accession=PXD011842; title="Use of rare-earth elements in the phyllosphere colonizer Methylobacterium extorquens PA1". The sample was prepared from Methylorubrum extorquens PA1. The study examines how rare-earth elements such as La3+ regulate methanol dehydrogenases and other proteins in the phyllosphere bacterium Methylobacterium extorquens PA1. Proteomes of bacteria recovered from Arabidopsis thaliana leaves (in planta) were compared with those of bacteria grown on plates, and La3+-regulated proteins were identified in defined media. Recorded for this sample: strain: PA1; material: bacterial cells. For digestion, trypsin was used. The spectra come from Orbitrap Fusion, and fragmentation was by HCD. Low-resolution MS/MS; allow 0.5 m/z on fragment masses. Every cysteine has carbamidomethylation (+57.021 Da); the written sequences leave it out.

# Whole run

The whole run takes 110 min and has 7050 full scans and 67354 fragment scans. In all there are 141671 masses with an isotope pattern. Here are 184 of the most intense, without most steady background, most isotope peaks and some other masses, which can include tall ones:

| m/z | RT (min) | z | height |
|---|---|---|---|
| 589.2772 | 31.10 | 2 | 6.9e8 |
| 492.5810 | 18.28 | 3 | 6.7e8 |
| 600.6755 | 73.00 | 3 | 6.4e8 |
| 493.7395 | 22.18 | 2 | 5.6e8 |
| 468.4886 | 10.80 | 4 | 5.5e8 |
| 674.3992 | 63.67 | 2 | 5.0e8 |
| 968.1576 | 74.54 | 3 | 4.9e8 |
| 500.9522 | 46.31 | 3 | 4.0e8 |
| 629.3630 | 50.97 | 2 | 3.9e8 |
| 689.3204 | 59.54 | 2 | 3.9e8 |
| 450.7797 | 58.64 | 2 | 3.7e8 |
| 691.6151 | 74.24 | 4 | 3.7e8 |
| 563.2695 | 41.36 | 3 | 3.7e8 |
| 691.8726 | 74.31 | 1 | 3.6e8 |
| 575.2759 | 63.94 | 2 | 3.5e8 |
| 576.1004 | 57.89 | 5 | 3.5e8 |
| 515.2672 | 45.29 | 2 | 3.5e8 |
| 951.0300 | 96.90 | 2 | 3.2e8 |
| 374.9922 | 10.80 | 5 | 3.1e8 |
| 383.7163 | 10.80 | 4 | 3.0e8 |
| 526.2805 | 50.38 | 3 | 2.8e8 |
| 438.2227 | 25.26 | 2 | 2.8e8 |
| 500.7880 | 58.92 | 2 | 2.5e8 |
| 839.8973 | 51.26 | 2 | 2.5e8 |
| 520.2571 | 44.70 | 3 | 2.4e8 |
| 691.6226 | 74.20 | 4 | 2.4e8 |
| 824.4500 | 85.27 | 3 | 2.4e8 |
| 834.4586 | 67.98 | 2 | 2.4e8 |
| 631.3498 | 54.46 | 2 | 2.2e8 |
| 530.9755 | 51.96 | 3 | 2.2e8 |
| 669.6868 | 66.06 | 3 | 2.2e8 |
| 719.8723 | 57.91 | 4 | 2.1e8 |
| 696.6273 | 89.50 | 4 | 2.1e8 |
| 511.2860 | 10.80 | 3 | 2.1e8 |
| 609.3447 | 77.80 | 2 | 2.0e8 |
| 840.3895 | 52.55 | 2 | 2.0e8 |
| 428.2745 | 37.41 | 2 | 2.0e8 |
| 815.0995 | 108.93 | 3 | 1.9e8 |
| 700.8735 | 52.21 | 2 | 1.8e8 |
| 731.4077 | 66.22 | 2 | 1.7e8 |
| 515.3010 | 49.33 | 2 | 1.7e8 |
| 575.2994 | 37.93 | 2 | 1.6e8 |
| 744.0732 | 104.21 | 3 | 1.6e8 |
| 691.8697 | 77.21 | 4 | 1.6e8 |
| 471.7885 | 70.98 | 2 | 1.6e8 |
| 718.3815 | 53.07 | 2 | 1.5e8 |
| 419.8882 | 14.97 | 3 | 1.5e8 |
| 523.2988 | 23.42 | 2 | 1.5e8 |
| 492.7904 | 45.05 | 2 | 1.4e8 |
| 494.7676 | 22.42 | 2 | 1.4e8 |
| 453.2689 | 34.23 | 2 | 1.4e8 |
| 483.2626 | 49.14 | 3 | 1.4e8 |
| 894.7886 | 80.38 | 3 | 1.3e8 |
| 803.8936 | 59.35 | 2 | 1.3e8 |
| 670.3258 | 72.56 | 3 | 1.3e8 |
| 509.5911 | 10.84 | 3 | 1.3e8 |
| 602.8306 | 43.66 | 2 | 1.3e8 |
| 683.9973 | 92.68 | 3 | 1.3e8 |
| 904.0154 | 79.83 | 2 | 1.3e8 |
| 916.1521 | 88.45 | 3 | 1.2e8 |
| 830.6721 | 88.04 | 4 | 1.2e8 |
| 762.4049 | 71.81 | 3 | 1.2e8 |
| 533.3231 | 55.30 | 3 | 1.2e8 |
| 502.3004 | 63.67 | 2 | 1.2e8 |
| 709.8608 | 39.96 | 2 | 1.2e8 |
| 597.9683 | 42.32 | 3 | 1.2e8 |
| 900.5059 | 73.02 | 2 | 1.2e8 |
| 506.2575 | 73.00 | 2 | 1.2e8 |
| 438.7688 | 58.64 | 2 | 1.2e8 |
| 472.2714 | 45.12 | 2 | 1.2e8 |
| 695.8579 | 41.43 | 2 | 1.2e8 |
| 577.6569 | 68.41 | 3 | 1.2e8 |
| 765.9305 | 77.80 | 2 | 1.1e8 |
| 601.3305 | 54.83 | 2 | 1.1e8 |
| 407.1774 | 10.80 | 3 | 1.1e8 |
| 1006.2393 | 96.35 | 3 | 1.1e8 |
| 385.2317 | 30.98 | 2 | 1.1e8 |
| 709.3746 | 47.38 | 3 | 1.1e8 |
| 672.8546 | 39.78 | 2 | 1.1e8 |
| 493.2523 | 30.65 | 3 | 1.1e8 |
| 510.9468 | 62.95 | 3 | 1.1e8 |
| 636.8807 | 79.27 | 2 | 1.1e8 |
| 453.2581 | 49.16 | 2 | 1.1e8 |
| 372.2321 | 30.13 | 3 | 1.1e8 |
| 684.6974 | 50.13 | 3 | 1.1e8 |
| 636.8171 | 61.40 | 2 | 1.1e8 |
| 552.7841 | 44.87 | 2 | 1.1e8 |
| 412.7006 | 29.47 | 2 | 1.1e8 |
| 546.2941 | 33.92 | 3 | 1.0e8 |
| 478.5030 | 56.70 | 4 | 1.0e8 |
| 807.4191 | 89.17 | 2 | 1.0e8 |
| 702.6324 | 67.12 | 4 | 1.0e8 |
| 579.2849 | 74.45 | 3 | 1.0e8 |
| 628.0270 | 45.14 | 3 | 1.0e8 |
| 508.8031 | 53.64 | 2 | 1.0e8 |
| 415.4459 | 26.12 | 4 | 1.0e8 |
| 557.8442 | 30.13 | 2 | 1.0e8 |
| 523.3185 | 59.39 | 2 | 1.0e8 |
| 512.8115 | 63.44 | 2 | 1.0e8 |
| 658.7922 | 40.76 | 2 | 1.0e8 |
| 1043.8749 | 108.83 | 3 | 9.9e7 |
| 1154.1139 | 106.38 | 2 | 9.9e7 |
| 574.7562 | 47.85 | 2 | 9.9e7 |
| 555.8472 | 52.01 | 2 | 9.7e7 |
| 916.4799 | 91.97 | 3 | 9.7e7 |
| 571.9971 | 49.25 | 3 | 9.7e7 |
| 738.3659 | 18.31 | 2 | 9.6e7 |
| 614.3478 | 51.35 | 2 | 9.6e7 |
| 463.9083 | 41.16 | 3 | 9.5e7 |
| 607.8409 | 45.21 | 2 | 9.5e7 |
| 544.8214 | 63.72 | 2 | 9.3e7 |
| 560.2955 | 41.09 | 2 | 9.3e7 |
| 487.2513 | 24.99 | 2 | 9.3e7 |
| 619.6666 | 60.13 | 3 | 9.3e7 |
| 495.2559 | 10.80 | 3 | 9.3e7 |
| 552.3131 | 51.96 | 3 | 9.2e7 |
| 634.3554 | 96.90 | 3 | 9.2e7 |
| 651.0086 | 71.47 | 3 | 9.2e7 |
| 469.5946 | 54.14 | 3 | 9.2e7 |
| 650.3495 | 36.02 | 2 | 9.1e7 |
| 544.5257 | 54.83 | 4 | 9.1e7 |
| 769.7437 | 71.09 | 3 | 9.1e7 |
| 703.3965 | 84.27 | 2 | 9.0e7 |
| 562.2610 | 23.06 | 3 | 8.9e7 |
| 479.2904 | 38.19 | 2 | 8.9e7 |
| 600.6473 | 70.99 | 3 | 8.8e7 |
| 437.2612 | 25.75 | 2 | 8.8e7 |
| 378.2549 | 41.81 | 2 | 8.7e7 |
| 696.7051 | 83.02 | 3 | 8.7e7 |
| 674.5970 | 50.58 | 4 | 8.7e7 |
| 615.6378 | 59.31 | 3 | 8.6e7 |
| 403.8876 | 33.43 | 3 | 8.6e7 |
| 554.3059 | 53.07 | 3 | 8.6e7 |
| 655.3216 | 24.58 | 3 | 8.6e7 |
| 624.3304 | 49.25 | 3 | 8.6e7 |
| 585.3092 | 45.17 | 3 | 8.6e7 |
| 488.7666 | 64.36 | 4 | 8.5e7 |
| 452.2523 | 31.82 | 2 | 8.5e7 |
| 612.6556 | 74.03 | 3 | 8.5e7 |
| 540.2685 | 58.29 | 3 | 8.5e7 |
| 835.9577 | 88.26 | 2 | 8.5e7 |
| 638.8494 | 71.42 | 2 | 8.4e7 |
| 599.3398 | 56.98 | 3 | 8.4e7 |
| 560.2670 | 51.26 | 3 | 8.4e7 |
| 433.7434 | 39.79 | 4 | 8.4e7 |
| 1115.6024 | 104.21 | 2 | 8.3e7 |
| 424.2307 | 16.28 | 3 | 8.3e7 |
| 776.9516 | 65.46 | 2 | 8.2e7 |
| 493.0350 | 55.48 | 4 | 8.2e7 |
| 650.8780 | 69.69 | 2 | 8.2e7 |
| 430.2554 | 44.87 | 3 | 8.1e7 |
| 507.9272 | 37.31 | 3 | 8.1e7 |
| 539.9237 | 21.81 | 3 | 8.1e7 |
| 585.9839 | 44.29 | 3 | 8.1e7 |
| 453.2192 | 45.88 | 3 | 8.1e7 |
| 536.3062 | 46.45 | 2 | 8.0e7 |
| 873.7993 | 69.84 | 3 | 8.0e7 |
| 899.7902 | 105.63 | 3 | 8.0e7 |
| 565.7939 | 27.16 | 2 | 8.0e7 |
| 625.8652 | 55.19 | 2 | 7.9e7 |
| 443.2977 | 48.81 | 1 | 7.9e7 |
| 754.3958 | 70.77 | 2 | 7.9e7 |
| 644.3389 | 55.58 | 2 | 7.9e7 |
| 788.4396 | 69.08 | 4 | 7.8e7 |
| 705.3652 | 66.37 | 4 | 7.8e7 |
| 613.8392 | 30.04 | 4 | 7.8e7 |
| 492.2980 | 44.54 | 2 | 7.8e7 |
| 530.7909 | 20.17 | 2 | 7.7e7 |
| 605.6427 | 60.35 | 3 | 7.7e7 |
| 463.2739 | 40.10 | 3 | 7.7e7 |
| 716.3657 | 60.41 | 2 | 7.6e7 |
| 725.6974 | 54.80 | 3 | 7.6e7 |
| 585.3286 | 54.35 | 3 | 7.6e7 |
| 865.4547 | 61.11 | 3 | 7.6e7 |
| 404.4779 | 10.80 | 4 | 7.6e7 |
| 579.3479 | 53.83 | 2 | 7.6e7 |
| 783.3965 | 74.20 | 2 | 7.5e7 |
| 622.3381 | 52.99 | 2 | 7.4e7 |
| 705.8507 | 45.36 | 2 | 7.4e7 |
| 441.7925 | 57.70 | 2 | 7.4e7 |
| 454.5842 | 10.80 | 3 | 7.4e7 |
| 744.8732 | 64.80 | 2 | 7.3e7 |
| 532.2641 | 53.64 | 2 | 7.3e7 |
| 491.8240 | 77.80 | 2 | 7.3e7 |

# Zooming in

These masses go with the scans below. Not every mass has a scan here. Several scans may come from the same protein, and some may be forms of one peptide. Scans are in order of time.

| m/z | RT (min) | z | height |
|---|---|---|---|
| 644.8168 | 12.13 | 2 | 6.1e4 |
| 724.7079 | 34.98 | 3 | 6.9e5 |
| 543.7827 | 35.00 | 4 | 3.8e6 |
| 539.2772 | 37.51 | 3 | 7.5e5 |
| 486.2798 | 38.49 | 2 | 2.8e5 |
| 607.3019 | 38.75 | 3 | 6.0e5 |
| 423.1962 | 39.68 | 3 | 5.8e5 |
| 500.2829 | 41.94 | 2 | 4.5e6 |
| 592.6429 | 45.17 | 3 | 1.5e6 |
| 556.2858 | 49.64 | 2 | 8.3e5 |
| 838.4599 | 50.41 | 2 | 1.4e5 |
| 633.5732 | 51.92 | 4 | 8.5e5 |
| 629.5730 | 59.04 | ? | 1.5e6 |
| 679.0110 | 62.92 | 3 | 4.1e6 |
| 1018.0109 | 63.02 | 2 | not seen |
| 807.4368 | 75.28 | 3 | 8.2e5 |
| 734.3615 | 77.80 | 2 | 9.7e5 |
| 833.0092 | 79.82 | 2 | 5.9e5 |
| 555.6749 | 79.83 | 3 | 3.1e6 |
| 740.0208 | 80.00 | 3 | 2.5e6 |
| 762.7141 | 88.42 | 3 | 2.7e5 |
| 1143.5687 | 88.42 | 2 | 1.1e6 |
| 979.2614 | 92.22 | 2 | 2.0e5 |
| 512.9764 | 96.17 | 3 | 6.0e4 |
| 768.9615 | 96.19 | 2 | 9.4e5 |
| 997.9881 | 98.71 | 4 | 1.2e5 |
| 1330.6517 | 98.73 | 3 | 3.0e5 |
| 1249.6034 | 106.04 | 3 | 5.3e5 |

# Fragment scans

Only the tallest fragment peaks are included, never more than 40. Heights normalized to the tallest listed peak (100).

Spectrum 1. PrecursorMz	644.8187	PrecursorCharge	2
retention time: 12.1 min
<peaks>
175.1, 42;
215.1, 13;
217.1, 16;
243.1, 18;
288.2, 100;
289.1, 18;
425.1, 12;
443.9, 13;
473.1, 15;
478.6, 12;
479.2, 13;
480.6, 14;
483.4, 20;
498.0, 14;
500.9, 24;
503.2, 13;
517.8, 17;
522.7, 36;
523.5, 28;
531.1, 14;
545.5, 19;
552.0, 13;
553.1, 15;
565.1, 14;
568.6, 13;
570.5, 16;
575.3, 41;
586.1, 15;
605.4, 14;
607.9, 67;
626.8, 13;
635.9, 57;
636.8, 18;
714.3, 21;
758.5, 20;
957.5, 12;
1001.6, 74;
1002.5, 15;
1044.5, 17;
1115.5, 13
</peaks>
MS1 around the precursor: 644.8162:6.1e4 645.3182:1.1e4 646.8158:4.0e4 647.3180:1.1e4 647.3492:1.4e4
Marked peaks:
175.1 → y1+ +R
289.1 → y3+ +GG
758.5 → y7+
443.9 → y8++ +Q
1044.5 → y10+ +TG
522.7 → y10++
531.1 → b5+
500.9 → b9++
215.1 → y2-NH3+
217.1 → a2+
503.2 → a5+
635.9 → precursor-H2O++
Peptide matches:
  MITGQEKPDGGR (0.95)
Protein: Energy-dependent translational throttle protein EttA (ettA, A0A1S1P0Y7, Methylorubrum extorquens)

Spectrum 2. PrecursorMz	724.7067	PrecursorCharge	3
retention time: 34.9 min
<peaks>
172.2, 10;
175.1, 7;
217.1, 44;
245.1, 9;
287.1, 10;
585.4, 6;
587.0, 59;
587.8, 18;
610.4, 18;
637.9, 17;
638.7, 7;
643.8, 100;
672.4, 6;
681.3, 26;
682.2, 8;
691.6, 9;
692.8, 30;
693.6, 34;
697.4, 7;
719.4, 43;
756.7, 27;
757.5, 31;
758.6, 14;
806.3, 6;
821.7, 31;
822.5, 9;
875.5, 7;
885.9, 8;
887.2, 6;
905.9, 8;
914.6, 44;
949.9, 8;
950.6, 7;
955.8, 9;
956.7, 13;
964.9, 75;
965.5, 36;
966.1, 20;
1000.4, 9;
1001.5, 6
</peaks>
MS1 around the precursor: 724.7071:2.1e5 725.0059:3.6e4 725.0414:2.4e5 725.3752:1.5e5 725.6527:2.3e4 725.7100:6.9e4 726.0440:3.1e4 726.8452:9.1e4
Compared with scan 1, this peptide measures about 883.48 Da heavier. The peaks in common include that scan's y1+. Shifted by that mass, divided by the ion's charge: scan 1's y8++ to 885.9 (y16++ here), y10++ to 964.9 (y18++ here).
Marked peaks:
175.1 → y1+ +R
587.0 → y11++
821.7 → y15++
885.9 → y16++ +Q
964.9 → y18++ +TG
681.3 → y19+++ +I
245.1 → b2+ +MI
1000.4 → b9+
806.3 → b15++
949.9 → b18++ +GET
217.1 → a2+
692.8 → y13++ or b13++
756.7 → y14++ or b14++
1001.5 → b9+ 13C
Peptide matches:
  MITGQEKPDGGRIEVGETVR (0.90)
Protein: Energy-dependent translational throttle protein EttA (ettA, A0A1S1P0Y7, Methylorubrum extorquens)

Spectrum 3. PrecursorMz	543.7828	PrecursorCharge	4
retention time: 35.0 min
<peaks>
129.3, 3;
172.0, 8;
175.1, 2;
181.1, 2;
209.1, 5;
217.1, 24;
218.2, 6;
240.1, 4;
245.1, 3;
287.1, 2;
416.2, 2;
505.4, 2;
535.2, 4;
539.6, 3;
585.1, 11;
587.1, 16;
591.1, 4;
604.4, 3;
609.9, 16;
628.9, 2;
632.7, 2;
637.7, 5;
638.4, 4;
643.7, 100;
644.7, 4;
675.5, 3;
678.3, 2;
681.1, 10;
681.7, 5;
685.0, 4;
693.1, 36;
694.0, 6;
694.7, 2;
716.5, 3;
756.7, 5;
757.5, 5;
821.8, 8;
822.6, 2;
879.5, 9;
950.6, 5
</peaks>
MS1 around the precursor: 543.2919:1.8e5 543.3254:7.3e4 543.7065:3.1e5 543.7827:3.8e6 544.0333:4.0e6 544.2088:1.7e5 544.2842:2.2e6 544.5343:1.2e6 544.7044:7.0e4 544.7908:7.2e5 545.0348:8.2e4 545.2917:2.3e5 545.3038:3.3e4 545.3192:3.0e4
Same neutral mass as scan 2, in a different charge state and at about the same time. Shared peaks include that scan's b2+, y1+, y11++, y15++ and y19+++.
Marked peaks:
175.1 → y1+ +R
587.1 → y11++
693.1 → y13++ +PD
821.8 → y15++ +EK
609.9 → y17+++ +GQ
643.7 → y18+++ +T
681.1 → y19+++ +I
245.1 → b2+ +MI
217.1 → a2+
Peptide matches:
  MITGQEKPDGGRIEVGETVR (0.99)
Protein: Energy-dependent translational throttle protein EttA (ettA, A0A1S1P0Y7, Methylorubrum extorquens)

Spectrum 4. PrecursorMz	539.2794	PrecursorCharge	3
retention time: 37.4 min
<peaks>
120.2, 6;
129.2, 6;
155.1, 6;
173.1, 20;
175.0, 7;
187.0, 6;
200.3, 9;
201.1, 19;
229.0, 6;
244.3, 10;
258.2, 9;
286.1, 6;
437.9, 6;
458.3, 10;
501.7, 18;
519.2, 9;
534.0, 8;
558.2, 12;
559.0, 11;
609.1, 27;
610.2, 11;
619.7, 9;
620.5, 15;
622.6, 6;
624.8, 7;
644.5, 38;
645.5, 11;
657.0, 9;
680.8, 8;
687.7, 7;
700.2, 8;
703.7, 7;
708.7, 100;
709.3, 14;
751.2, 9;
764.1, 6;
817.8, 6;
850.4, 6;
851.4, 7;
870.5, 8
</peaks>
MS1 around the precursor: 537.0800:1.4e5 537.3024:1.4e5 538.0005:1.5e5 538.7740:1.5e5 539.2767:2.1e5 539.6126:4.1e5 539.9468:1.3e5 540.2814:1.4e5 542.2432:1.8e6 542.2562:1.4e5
Marked peaks:
175.0 → y1+ +R
458.3 → y8++
501.7 → y9++ +S
558.2 → y10++ +L
609.1 → y11++ +T
644.5 → y12++ +A
708.7 → y14++ +GA
201.1 → b2+ +AE
258.2 → b3+ +G
657.0 → b14++
286.1 → y2-H2O+
764.1 → y15-H2O++
173.1 → a2+
120.2 → imm. F
Peptide matches:
  AEGAATLSFGGRPPER (0.99)
Protein: Uncharacterized protein (TK0001_0829, A0A2N9AJB0, Methylorubrum extorquens)

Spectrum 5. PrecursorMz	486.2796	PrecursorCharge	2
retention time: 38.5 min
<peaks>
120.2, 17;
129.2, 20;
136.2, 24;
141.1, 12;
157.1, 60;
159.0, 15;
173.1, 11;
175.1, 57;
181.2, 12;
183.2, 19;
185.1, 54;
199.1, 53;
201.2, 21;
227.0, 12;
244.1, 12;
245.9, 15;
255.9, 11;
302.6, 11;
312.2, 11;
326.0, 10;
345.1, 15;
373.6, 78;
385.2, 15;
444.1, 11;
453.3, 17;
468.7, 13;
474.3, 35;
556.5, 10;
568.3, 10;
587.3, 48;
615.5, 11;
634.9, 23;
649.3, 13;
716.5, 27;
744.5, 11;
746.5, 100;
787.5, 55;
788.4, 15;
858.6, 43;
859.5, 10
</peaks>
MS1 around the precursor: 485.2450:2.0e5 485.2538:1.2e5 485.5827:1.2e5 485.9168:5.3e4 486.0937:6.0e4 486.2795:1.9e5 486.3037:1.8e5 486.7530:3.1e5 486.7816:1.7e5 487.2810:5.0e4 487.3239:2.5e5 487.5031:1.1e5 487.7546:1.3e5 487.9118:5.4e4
Marked peaks:
175.1 → y1+ +R
345.1 → y3+ +VA
474.3 → y4+ +E
587.3 → y5+ +I
716.5 → y6+ +E
787.5 → y7+ +A
858.6 → y8+ +A
185.1 → b2+ +IA
385.2 → b4+ +AE
157.1 → a2+ or y1-H2O+
788.4 → y7+ 13C
859.5 → y8+ 13C
Peptide matches:
  IAAEIEVAR (0.99)
Protein: DUF2268 domain-containing protein (BK022_14240, A0A1S1P4D5, Methylorubrum extorquens)

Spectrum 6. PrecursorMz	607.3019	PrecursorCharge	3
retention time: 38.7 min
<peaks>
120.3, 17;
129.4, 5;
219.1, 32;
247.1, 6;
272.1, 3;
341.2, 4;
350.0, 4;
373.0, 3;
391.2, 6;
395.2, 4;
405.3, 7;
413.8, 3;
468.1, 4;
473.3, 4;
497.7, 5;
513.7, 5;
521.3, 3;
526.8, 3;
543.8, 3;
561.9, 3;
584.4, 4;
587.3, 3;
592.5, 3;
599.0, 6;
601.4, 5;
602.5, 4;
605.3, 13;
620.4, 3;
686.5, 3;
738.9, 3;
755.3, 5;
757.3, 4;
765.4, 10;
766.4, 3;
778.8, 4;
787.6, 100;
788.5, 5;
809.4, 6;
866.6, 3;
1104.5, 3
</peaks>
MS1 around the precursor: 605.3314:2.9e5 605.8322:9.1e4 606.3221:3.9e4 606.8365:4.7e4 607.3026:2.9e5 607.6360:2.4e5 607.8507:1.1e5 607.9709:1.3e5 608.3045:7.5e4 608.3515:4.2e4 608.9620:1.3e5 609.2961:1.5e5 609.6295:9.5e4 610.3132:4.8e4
Marked peaks:
395.2 → y3+ +GYR
605.3 → y5+ +PI
765.4 → y6+ +C
1104.5 → y9+ +NPQ
738.9 → y12++ +TRD
787.6 → y13++ +P
247.1 → b2+ +FV
601.4 → b5+ +PTR
587.3 → y5-H2O+
219.1 → a2+
120.3 → imm. F
766.4 → y6+ 13C
Peptide matches:
  FVPTRDNPQCPIGYR (0.95)
Protein: Uncharacterized protein (TK0001_0829, A0A2N9AJB0, Methylorubrum extorquens)

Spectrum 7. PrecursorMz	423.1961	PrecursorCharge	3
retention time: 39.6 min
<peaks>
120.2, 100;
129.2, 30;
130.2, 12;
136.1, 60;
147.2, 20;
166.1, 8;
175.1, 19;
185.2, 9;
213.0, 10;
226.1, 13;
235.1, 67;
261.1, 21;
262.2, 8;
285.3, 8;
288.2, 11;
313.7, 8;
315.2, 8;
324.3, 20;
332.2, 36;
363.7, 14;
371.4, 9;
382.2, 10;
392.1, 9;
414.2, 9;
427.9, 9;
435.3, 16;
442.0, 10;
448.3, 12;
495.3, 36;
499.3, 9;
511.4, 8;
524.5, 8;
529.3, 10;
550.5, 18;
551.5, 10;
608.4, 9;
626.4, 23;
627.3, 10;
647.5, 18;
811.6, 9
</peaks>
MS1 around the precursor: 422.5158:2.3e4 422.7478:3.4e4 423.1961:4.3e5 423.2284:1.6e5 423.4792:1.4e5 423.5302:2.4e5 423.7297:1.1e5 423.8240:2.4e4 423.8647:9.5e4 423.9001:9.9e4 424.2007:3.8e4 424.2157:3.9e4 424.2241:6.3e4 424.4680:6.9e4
Marked peaks:
147.2 → y1+ +K
261.1 → y2+ +N
332.2 → y3+ +A
495.3 → y4+ +Y
235.1 → b2+ +PH
382.2 → b3+ +F
511.4 → b4+ +E
626.4 → b5+ +D
313.7 → b5++
129.2 → y1-H2O+
120.2 → imm. F
136.1 → imm. Y
627.3 → b5+ 13C
Peptide matches:
  PHFEDFYANK (0.99)
Protein: Uncharacterized protein (BK022_15125, A0A1S1P3Z5, Methylorubrum extorquens)

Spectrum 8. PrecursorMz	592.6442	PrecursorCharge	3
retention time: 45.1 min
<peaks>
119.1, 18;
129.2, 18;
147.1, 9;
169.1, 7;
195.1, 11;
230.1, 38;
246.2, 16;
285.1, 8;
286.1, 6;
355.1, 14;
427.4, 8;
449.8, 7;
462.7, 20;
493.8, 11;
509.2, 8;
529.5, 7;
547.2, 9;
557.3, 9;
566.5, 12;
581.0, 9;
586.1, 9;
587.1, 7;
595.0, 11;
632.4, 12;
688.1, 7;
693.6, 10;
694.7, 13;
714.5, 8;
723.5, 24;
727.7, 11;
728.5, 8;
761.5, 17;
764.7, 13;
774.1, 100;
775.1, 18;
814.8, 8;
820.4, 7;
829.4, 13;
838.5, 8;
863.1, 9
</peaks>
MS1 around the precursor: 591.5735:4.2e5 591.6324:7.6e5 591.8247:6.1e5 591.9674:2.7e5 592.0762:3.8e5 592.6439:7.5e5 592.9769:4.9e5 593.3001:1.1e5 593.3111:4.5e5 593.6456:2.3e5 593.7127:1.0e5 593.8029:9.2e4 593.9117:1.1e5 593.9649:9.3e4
Marked peaks:
147.1 → y1+ +K
246.2 → y2+ +V
632.4 → y6+
761.5 → y7+ +E
688.1 → y12++
723.5 → y13++ +A
774.1 → y14++ +T
230.1 → b2+ +TQ
129.2 → y1-H2O+
714.5 → y13-H2O++
449.8 → b8-H2O++
Peptide matches:
  TQTARPTCVEAMALVK (0.90)
Protein: Uncharacterized protein (TK0001_0829, A0A2N9AJB0, Methylorubrum extorquens)

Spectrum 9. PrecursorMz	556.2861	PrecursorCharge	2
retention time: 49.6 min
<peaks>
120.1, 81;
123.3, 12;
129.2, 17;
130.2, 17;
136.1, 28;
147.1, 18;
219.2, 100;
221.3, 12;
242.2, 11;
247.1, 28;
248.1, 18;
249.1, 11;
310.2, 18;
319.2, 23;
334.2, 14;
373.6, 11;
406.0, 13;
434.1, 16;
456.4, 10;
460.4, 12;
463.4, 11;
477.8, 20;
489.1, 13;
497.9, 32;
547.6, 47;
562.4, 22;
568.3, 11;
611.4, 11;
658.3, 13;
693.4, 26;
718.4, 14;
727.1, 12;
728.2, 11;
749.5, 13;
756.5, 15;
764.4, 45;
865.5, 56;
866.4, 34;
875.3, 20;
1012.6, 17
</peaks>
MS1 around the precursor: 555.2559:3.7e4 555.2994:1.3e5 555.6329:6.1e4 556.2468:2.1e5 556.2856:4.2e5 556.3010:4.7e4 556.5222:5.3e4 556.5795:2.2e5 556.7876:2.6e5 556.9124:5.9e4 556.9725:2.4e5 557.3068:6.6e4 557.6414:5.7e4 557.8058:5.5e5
Marked peaks:
147.1 → y1+ +K
434.1 → y4+ +GMV
562.4 → y5+ +Q
693.4 → y6+ +M
764.4 → y7+ +A
865.5 → y8+ +T
1012.6 → y9+ +F
247.1 → b2+ +VF
129.2 → y1-H2O+
130.2 → y1-NH3+
497.9 → y9-H2O++
718.4 → b7-NH3+
219.2 → a2+
547.6 → precursor-H2O++
120.1 → imm. F
Peptide matches:
  VFTAMQGMVK (0.99)
Protein: VOC family protein (KEC54_27120, A0AAX3WEK6, Methylorubrum extorquens)

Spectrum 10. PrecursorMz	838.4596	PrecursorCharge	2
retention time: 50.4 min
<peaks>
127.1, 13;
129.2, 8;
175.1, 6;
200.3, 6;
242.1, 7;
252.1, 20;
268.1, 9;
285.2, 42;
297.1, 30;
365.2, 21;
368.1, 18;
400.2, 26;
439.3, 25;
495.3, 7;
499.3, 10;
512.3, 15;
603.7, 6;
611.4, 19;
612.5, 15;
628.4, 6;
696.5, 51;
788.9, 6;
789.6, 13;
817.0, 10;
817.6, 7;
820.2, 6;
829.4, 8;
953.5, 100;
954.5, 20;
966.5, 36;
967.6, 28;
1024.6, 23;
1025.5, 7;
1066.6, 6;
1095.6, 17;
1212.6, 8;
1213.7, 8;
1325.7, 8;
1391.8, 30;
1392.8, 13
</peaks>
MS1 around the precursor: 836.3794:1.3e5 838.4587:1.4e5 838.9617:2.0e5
Marked peaks: no assignments
Peptide matches: unassigned

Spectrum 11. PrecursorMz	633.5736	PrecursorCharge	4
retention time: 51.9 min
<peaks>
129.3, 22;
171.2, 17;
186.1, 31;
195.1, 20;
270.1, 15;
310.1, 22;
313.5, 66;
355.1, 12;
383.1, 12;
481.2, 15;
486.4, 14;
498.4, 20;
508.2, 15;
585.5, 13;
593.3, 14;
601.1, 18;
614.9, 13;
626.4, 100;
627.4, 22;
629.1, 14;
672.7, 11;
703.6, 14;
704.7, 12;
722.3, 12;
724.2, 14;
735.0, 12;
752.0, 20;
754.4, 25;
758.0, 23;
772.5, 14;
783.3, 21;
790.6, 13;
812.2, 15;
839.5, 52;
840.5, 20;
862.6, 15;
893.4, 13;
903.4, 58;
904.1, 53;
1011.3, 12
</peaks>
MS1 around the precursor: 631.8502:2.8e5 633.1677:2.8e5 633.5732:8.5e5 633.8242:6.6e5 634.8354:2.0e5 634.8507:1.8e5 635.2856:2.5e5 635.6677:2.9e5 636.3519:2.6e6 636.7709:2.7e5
Marked peaks:
626.4 → y6+
195.1 → b2+ +GH
310.1 → b3+ +D
593.3 → b6+ +PSV
754.4 → b15++
839.5 → b17++ +LG
903.4 → b19++ +AG
629.1 → precursor-H2O++++
627.4 → y6+ 13C
Peptide matches:
  GHDPSVGYGEPRPASLGAGVPGDLPK selected as M+1 (0.90)
Protein: L-lactate permease (BK022_05400, A0A1S1P384, Methylorubrum extorquens)

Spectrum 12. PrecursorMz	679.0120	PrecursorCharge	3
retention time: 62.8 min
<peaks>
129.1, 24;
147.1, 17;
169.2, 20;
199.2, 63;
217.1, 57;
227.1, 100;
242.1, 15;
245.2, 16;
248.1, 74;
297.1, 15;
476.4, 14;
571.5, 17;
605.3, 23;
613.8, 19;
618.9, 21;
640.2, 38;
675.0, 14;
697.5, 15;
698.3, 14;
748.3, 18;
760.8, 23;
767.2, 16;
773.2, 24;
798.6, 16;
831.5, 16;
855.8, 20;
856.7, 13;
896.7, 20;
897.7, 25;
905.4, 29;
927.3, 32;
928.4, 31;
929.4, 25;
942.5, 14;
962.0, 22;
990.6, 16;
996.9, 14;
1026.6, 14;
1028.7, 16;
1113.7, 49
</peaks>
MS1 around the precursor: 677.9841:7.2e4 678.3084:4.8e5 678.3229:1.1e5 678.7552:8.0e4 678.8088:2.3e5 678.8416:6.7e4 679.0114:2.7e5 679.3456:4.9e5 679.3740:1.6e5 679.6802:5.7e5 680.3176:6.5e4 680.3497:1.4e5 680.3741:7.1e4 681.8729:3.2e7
Marked peaks:
147.1 → y1+ +K
248.1 → y2+ +T
476.4 → y4+ +ID
831.5 → y7+ +AHF
640.2 → y11++
748.3 → y13++ +SE
798.6 → y14++ +T
855.8 → y15++ +N
962.0 → y17++ +LV
227.1 → b2+ +IL
129.1 → y1-H2O+
605.3 → y5-H2O+
199.2 → a2+
Peptide matches:
  ILVNTSETTNMAHFIDTK (0.99)
Protein: YVTN family beta-propeller repeat protein (BK022_23925, A0A1S1P2F5, Methylorubrum extorquens)

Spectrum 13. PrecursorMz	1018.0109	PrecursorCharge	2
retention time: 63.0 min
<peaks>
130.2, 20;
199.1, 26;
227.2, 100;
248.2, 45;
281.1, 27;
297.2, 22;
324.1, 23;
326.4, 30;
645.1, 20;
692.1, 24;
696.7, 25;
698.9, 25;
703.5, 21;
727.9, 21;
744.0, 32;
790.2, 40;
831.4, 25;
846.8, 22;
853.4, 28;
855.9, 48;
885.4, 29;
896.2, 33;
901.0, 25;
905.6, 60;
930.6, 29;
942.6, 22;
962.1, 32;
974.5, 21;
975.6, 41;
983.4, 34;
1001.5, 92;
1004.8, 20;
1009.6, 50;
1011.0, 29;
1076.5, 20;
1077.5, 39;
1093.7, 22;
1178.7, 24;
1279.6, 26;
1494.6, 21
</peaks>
Same neutral mass as scan 12, at another charge and at about the same time. Recurring here: scan 12's b2+, y2+, y7+ and y15++.
Marked peaks:
248.2 → y2+ +TK
831.4 → y7+
1076.5 → y9+ +NM
1494.6 → y13+
855.9 → y15++ +NT
227.2 → b2+ +IL
326.4 → b3+ +V
896.2 → y16-H2O++
199.1 → a2+
Peptide matches:
  ILVNTSETTNMAHFIDTK (0.90)
Protein: YVTN family beta-propeller repeat protein (BK022_23925, A0A1S1P2F5, Methylorubrum extorquens)

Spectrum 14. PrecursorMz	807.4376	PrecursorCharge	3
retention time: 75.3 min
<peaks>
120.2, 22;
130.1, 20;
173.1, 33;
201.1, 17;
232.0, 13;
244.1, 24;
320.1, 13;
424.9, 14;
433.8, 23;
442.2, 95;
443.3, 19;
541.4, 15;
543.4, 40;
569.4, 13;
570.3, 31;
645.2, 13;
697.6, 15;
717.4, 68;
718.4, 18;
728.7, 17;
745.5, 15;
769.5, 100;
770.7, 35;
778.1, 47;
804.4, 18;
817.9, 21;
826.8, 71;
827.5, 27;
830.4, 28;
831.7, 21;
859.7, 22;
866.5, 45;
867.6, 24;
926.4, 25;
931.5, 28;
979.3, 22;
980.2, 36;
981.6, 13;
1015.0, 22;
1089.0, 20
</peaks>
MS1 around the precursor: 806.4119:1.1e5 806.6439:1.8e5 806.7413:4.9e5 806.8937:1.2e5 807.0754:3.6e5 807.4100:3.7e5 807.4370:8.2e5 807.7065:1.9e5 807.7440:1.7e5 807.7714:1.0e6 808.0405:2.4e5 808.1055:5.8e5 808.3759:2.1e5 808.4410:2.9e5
Marked peaks:
232.0 → y2+ +GR
442.2 → y4+ +PI
570.3 → y5+ +Q
717.4 → y6+ +F
830.4 → y7+ +L
931.5 → y8+ +T
778.1 → y15++
826.8 → y16++ +P
201.1 → b2+ +TV
541.4 → b5+ +AIR
769.5 → b7+ +LD
866.5 → b8+ +P
433.8 → b8++
745.5 → b15++
926.4 → b18++ +TLF
173.1 → a2+
244.1 → a3+
817.9 → y16-NH3++ or y16-H2O++
443.3 → y4+ 13C
718.4 → y6+ 13C
867.6 → b8+ 13C
Peptide matches:
  TVAIRLDPPPEGGGETLFQPIGR (0.99)
Protein: Uncharacterized protein (BK022_15125, A0A1S1P3Z5, Methylorubrum extorquens)

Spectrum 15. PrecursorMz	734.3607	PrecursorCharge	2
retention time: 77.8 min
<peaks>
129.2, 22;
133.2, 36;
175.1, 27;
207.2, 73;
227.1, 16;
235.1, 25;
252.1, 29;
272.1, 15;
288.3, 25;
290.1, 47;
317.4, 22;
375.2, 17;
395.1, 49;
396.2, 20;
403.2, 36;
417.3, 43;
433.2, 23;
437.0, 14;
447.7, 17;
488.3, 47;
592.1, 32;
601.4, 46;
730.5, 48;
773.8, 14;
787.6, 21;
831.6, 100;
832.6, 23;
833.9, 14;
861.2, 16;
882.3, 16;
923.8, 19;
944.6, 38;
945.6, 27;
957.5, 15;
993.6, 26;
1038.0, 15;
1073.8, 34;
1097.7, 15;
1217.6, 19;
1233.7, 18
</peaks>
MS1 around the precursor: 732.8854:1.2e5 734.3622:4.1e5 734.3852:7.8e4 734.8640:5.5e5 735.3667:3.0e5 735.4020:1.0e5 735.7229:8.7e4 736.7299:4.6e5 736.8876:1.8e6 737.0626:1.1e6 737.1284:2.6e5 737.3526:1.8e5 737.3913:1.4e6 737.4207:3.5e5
Marked peaks:
175.1 → y1+ +R
288.3 → y2+ +L
417.3 → y3+ +E
488.3 → y4+ +A
601.4 → y5+ +I
730.5 → y6+ +E
831.6 → y7+ +T
944.6 → y8+ +L
1073.8 → y9+ +E
1233.7 → y10+ +C
235.1 → b2+ +SF
395.1 → b3+ +C
207.2 → a2+
832.6 → y7+ 13C
945.6 → y8+ 13C
Peptide matches:
  SFCELTEIAELR (0.99)
Protein: Uncharacterized protein (TK0001_0829, A0A2N9AJB0, Methylorubrum extorquens)

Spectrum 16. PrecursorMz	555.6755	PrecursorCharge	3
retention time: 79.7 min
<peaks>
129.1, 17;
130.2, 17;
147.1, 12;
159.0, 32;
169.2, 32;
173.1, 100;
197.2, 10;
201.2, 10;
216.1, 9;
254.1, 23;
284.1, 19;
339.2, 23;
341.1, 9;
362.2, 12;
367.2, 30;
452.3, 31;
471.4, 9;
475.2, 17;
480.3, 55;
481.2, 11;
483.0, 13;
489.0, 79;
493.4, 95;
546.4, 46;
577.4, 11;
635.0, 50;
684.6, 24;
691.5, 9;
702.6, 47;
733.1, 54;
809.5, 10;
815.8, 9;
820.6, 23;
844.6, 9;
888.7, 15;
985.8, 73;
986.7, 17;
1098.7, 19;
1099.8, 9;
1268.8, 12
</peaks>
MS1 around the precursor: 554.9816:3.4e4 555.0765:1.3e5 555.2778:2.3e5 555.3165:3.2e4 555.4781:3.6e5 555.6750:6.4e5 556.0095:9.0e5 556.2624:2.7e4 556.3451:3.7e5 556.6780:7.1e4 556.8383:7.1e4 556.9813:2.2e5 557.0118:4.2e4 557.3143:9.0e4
Marked peaks:
147.1 → y1+ +K
362.2 → y3+ +SK
475.2 → y4+ +I
546.4 → y5+ +A
702.6 → y7+ +GV
888.7 → y8+ +W
985.8 → y9+ +P
493.4 → y9++
1098.7 → y10+ +L
367.2 → y10+++
1268.8 → y12+ +GL
635.0 → y12++
733.1 → y14++ +PV
489.0 → y14+++
201.2 → b2+ +SI
129.1 → y1-H2O+
173.1 → a2+
684.6 → y13++ or y7-H2O+
159.0 → imm. W
986.7 → y9+ 13C
1099.8 → y10+ 13C
Peptide matches:
  SIPVGLLPWGVAISKK (0.99)
Protein: YVTN family beta-propeller repeat protein (BK022_23925, A0A1S1P2F5, Methylorubrum extorquens)

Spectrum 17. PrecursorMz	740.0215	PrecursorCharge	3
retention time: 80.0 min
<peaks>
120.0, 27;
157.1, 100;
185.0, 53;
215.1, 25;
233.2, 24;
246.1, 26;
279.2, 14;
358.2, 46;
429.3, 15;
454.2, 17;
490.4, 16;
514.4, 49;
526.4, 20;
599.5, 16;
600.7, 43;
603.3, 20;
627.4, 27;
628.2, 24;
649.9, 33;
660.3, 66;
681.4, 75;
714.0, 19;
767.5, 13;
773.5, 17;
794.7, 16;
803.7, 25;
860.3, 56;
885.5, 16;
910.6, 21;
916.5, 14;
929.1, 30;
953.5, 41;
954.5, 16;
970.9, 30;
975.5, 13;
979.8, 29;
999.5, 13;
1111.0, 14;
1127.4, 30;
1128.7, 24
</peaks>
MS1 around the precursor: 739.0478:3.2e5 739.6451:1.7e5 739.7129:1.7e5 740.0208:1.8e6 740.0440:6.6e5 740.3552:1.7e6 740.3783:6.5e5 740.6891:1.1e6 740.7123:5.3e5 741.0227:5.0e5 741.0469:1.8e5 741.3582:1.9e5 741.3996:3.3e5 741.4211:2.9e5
Marked peaks:
514.4 → y4+
627.4 → y5+ +I
910.6 → y8+ +AVI
1127.4 → y10+ +GC
681.4 → y12++ +YA
803.7 → y14++ +ED
860.3 → y15++ +L
185.0 → b2+ +AL
429.3 → b4+ +ED
794.7 → y14-H2O++
157.1 → a2+ or y1-H2O+
Peptide matches:
  ALEDALEDYAGCAVIISHDR (0.99)
Protein: Energy-dependent translational throttle protein EttA (ettA, A0A1S1P0Y7, Methylorubrum extorquens)

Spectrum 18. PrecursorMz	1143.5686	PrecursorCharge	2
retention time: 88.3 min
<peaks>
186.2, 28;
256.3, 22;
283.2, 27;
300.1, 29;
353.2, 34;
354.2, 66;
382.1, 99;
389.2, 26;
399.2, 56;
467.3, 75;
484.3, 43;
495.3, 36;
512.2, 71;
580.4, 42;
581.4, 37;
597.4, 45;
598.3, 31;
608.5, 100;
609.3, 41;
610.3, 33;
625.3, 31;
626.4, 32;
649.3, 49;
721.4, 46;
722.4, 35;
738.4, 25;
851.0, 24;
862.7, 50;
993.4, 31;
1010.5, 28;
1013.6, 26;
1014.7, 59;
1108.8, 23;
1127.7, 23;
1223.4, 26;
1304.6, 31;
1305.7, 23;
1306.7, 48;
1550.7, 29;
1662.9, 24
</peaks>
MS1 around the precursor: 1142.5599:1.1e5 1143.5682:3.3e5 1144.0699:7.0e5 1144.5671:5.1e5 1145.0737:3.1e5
Marked peaks:
389.2 → y3+ +TLR
649.3 → y5+ +ME
1304.6 → y11+
186.2 → b3+ +GGA
300.1 → b4+ +N
399.2 → b5+ +V
512.2 → b6+ +L
625.3 → b7+ +L
738.4 → b8+ +L
283.2 → b4-NH3+
382.1 → b5-NH3+
721.4 → b8-NH3+
484.3 → a6+
1305.7 → y11+ 13C
Peptide matches:
  GGANVLLLDEPTNDLDMETLR (0.90)
Protein: Energy-dependent translational throttle protein EttA (ettA, A0A1S1P0Y7, Methylorubrum extorquens)

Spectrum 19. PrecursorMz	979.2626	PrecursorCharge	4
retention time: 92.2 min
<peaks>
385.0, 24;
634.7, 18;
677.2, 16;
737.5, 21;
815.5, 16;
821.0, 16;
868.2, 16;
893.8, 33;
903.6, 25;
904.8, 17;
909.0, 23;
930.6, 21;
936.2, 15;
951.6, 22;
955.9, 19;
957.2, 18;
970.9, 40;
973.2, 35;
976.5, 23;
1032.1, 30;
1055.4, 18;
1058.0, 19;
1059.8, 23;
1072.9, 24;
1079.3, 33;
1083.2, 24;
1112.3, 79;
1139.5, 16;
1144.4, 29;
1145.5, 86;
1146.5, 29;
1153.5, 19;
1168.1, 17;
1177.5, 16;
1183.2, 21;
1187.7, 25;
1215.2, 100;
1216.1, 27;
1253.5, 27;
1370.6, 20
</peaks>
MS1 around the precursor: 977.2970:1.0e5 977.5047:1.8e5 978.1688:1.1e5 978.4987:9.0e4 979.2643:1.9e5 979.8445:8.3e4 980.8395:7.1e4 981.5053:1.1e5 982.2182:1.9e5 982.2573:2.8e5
Marked peaks: no assignments
Peptide matches: not identified

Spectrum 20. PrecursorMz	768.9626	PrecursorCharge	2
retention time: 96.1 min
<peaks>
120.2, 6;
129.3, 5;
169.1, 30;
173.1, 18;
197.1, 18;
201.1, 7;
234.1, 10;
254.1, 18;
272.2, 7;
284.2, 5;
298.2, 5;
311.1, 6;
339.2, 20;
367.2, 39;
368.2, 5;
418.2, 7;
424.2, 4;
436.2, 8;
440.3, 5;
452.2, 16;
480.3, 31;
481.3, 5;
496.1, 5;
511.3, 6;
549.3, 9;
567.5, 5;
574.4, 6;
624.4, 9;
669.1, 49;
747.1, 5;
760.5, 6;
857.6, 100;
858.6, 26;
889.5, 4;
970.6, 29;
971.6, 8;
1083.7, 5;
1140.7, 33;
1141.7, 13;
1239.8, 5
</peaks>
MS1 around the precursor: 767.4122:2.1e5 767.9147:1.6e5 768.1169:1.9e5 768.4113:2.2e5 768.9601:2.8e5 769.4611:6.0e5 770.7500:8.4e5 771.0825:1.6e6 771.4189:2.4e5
Against scan 16, the neutral mass is about 128.09 Da lighter. Shared peaks include scan 16's b2+. Moved by the same mass: scan 16's y3+ to 234.1 (y2+ here), y5+ to 418.2 (y4+ here), y7+ to 574.4 (y6+ here), y9+ to 857.6 (y8+ here), y10+ to 970.6 (y9+ here).
Marked peaks:
234.1 → y2+ +SK
418.2 → y4+ +AI
574.4 → y6+ +GV
857.6 → y8+ +PW
970.6 → y9+ +L
1083.7 → y10+ +L
1140.7 → y11+ +G
1239.8 → y12+ +V
669.1 → y13++ +P
201.1 → b2+ +SI
298.2 → b3+ +P
567.5 → b6+ +VGL
129.3 → y1-H2O+
436.2 → b5-H2O+
549.3 → b6-H2O+
173.1 → a2+
858.6 → y8+ 13C
971.6 → y9+ 13C
1141.7 → y11+ 13C
Peptide matches:
  SIPVGLLPWGVAISK (0.99)
Protein: YVTN family beta-propeller repeat protein (BK022_23925, A0A1S1P2F5, Methylorubrum extorquens)

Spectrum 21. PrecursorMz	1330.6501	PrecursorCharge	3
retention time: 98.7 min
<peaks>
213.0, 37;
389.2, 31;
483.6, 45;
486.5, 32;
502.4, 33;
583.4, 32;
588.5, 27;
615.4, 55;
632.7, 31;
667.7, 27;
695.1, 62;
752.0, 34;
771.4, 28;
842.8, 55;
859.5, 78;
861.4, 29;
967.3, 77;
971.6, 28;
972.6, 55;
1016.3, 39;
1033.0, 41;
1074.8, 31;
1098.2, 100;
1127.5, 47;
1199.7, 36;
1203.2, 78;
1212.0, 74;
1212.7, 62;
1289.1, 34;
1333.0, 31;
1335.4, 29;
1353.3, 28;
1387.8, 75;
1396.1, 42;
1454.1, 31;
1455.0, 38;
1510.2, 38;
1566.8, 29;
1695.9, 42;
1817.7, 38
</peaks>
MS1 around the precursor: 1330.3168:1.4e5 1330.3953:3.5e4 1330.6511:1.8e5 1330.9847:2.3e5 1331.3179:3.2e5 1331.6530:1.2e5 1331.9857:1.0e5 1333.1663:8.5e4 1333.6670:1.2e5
Marked peaks:
389.2 → y3+ +KNK
859.5 → y7+
972.6 → y8+ +I
1387.8 → y12+
752.0 → y13++ +D
967.3 → y17++
1016.3 → y18++ +V
1098.2 → y19++ +Y
1203.2 → y21++ +PL
1289.1 → y23++ +GN
1396.1 → y25++ +QS
1454.1 → y26++ +D
1817.7 → y32++
1212.0 → y32+++
583.4 → b6+
971.6 → b9+ +QFI
1199.7 → b11+ +LD
Peptide matches:
  SGPDPEQFILDQSGNPLYVAN(deam)EDDSQVTILDIEKNK (0.75)
  SGPDPEQFILDQSGNPLYVANEDDSQ(deam)VTILDIEKNK (0.05)
These differ only in where the modification sits.
Protein: YVTN family beta-propeller repeat protein (BK022_23925, A0A1S1P2F5, Methylorubrum extorquens)

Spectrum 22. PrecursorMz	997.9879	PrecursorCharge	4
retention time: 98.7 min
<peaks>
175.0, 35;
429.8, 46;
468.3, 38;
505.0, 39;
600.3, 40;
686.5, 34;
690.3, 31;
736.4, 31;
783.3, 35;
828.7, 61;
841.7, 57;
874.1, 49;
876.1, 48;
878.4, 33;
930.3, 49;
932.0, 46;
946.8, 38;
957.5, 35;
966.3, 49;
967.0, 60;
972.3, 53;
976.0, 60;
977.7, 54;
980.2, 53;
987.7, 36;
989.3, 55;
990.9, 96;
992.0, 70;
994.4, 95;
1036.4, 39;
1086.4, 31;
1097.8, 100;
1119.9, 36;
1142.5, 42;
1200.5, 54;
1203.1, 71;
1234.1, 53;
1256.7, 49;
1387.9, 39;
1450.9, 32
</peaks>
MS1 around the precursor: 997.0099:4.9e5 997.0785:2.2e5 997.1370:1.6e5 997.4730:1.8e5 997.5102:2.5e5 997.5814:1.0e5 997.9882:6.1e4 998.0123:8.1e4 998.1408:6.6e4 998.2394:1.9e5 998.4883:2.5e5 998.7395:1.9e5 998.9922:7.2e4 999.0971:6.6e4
Marked peaks:
972.3 → y8+
1387.9 → y12+
874.1 → y15++ +EDD
1097.8 → y19++
1203.1 → y21++ +PL
980.2 → b18++
Peptide matches:
  SGPDPEQFILDQSGNPLYVANEDDSQVTILDIEKNK (0.60)
Protein: YVTN family beta-propeller repeat protein (BK022_23925, A0A1S1P2F5, Methylorubrum extorquens), if the peptide is right

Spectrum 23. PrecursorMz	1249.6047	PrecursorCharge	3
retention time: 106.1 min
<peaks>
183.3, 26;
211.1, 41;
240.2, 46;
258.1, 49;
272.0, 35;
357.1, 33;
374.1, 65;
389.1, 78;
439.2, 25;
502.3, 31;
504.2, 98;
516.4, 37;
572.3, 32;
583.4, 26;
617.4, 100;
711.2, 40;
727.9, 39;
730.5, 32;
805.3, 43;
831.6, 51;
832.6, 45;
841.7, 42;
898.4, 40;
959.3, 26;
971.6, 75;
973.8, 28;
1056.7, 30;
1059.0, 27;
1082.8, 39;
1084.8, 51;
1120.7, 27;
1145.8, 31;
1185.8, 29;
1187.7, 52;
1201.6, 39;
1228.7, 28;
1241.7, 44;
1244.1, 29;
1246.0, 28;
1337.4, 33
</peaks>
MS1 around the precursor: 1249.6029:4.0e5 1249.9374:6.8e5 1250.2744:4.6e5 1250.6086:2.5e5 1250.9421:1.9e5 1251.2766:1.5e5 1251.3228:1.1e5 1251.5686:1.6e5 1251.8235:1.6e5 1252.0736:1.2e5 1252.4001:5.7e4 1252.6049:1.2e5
Marked peaks:
389.1 → y3+ +IEK
504.2 → y4+ +D
617.4 → y5+ +L
730.5 → y6+ +I
831.6 → y7+ +T
1059.0 → y9+ +QV
1145.8 → y10+ +S
357.1 → b4+
583.4 → b6+ +PE
711.2 → b7+ +Q
971.6 → b9+ +FI
898.4 → b17++
Peptide matches:
  SGPDPEQFILDQSGNPLYVANEDDSQVTILDIEK (0.90)
Protein: YVTN family beta-propeller repeat protein (BK022_23925, A0A1S1P2F5, Methylorubrum extorquens)

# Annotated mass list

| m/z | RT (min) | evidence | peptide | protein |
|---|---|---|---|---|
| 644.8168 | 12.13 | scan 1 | MITGQEKPDGGR | ettA |
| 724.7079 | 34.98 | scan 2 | MITGQEKPDGGRIEVGETVR | ettA |
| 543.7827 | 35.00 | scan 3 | MITGQEKPDGGRIEVGETVR | ettA |
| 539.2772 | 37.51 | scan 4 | AEGAATLSFGGRPPER | Uncharacterized protein (A0A2N9AJB0) |
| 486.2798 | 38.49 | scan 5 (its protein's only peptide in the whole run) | IAAEIEVAR | DUF2268 domain-containing protein (A0A1S1P4D5) (rests on one peptide) |
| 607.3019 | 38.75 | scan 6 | FVPTRDNPQCPIGYR | Uncharacterized protein (A0A2N9AJB0) |
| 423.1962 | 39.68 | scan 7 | PHFEDFYANK | Uncharacterized protein (A0A1S1P3Z5) |
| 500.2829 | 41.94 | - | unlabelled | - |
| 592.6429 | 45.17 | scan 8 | TQTARPTCVEAMALVK | Uncharacterized protein (A0A2N9AJB0) |
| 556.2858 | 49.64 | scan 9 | VFTAMQGMVK | VOC family protein (A0AAX3WEK6) |
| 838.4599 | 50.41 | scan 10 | unlabelled | - |
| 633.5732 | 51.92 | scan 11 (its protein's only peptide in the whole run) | GHDPSVGYGEPRPASLGAGVPGDLPK selected as M+1 | L-lactate permease (A0A1S1P384) (rests on one peptide) |
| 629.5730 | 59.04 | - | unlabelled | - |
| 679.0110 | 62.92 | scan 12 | ILVNTSETTNMAHFIDTK | YVTN family beta-propeller repeat protein (A0A1S1P2F5) |
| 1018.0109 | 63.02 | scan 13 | ILVNTSETTNMAHFIDTK | YVTN family beta-propeller repeat protein (A0A1S1P2F5) |
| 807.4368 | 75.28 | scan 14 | TVAIRLDPPPEGGGETLFQPIGR | Uncharacterized protein (A0A1S1P3Z5) |
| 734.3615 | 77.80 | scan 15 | SFCELTEIAELR | Uncharacterized protein (A0A2N9AJB0) |
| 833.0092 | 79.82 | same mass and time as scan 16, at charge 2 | SIPVGLLPWGVAISKK | YVTN family beta-propeller repeat protein (A0A1S1P2F5) |
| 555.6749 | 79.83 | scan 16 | SIPVGLLPWGVAISKK | YVTN family beta-propeller repeat protein (A0A1S1P2F5) |
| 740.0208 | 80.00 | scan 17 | ALEDALEDYAGCAVIISHDR | ettA |
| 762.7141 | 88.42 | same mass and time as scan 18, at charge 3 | GGANVLLLDEPTNDLDMETLR | ettA |
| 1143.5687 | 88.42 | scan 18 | GGANVLLLDEPTNDLDMETLR | ettA |
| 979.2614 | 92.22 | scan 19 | unlabelled | - |
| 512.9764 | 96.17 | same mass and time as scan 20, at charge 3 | SIPVGLLPWGVAISK | YVTN family beta-propeller repeat protein (A0A1S1P2F5) |
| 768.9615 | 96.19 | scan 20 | SIPVGLLPWGVAISK | YVTN family beta-propeller repeat protein (A0A1S1P2F5) |
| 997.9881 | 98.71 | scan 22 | SGPDPEQFILDQSGNPLYVANEDDSQVTILDIEKNK (uncertain) | YVTN family beta-propeller repeat protein (A0A1S1P2F5), if the peptide is right |
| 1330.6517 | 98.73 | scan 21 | SGPDPEQFILDQSGNPLYVAN(deam)EDDSQVTILDIEKNK (site uncertain) | YVTN family beta-propeller repeat protein (A0A1S1P2F5) |
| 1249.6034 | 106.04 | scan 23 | SGPDPEQFILDQSGNPLYVANEDDSQVTILDIEK | YVTN family beta-propeller repeat protein (A0A1S1P2F5) |

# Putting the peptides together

- Scans 1, 2, 3, 17 and 18: 4 peptides of Energy-dependent translational throttle protein EttA (ettA, A0A1S1P0Y7, Methylorubrum extorquens). These scans cover residues 363-382 and 456-496 of its 550 residues.
- Scans 4, 6, 8 and 15: 4 peptides of Uncharacterized protein (TK0001_0829, A0A2N9AJB0, Methylorubrum extorquens). These scans cover residues 32-63 and 69-95 of its 109 residues.
- Scans 7 and 14: 2 peptides of Uncharacterized protein (BK022_15125, A0A1S1P3Z5, Methylorubrum extorquens). These scans cover residues 2-11 and 53-75 of its 113 residues.
- Scans 12, 13, 16, 20, 21 and 23: 5 peptides of YVTN family beta-propeller repeat protein (BK022_23925, A0A1S1P2F5, Methylorubrum extorquens). These scans cover residues 98-133, 155-172 and 313-328 of its 328 residues. Scan 22 may belong here too.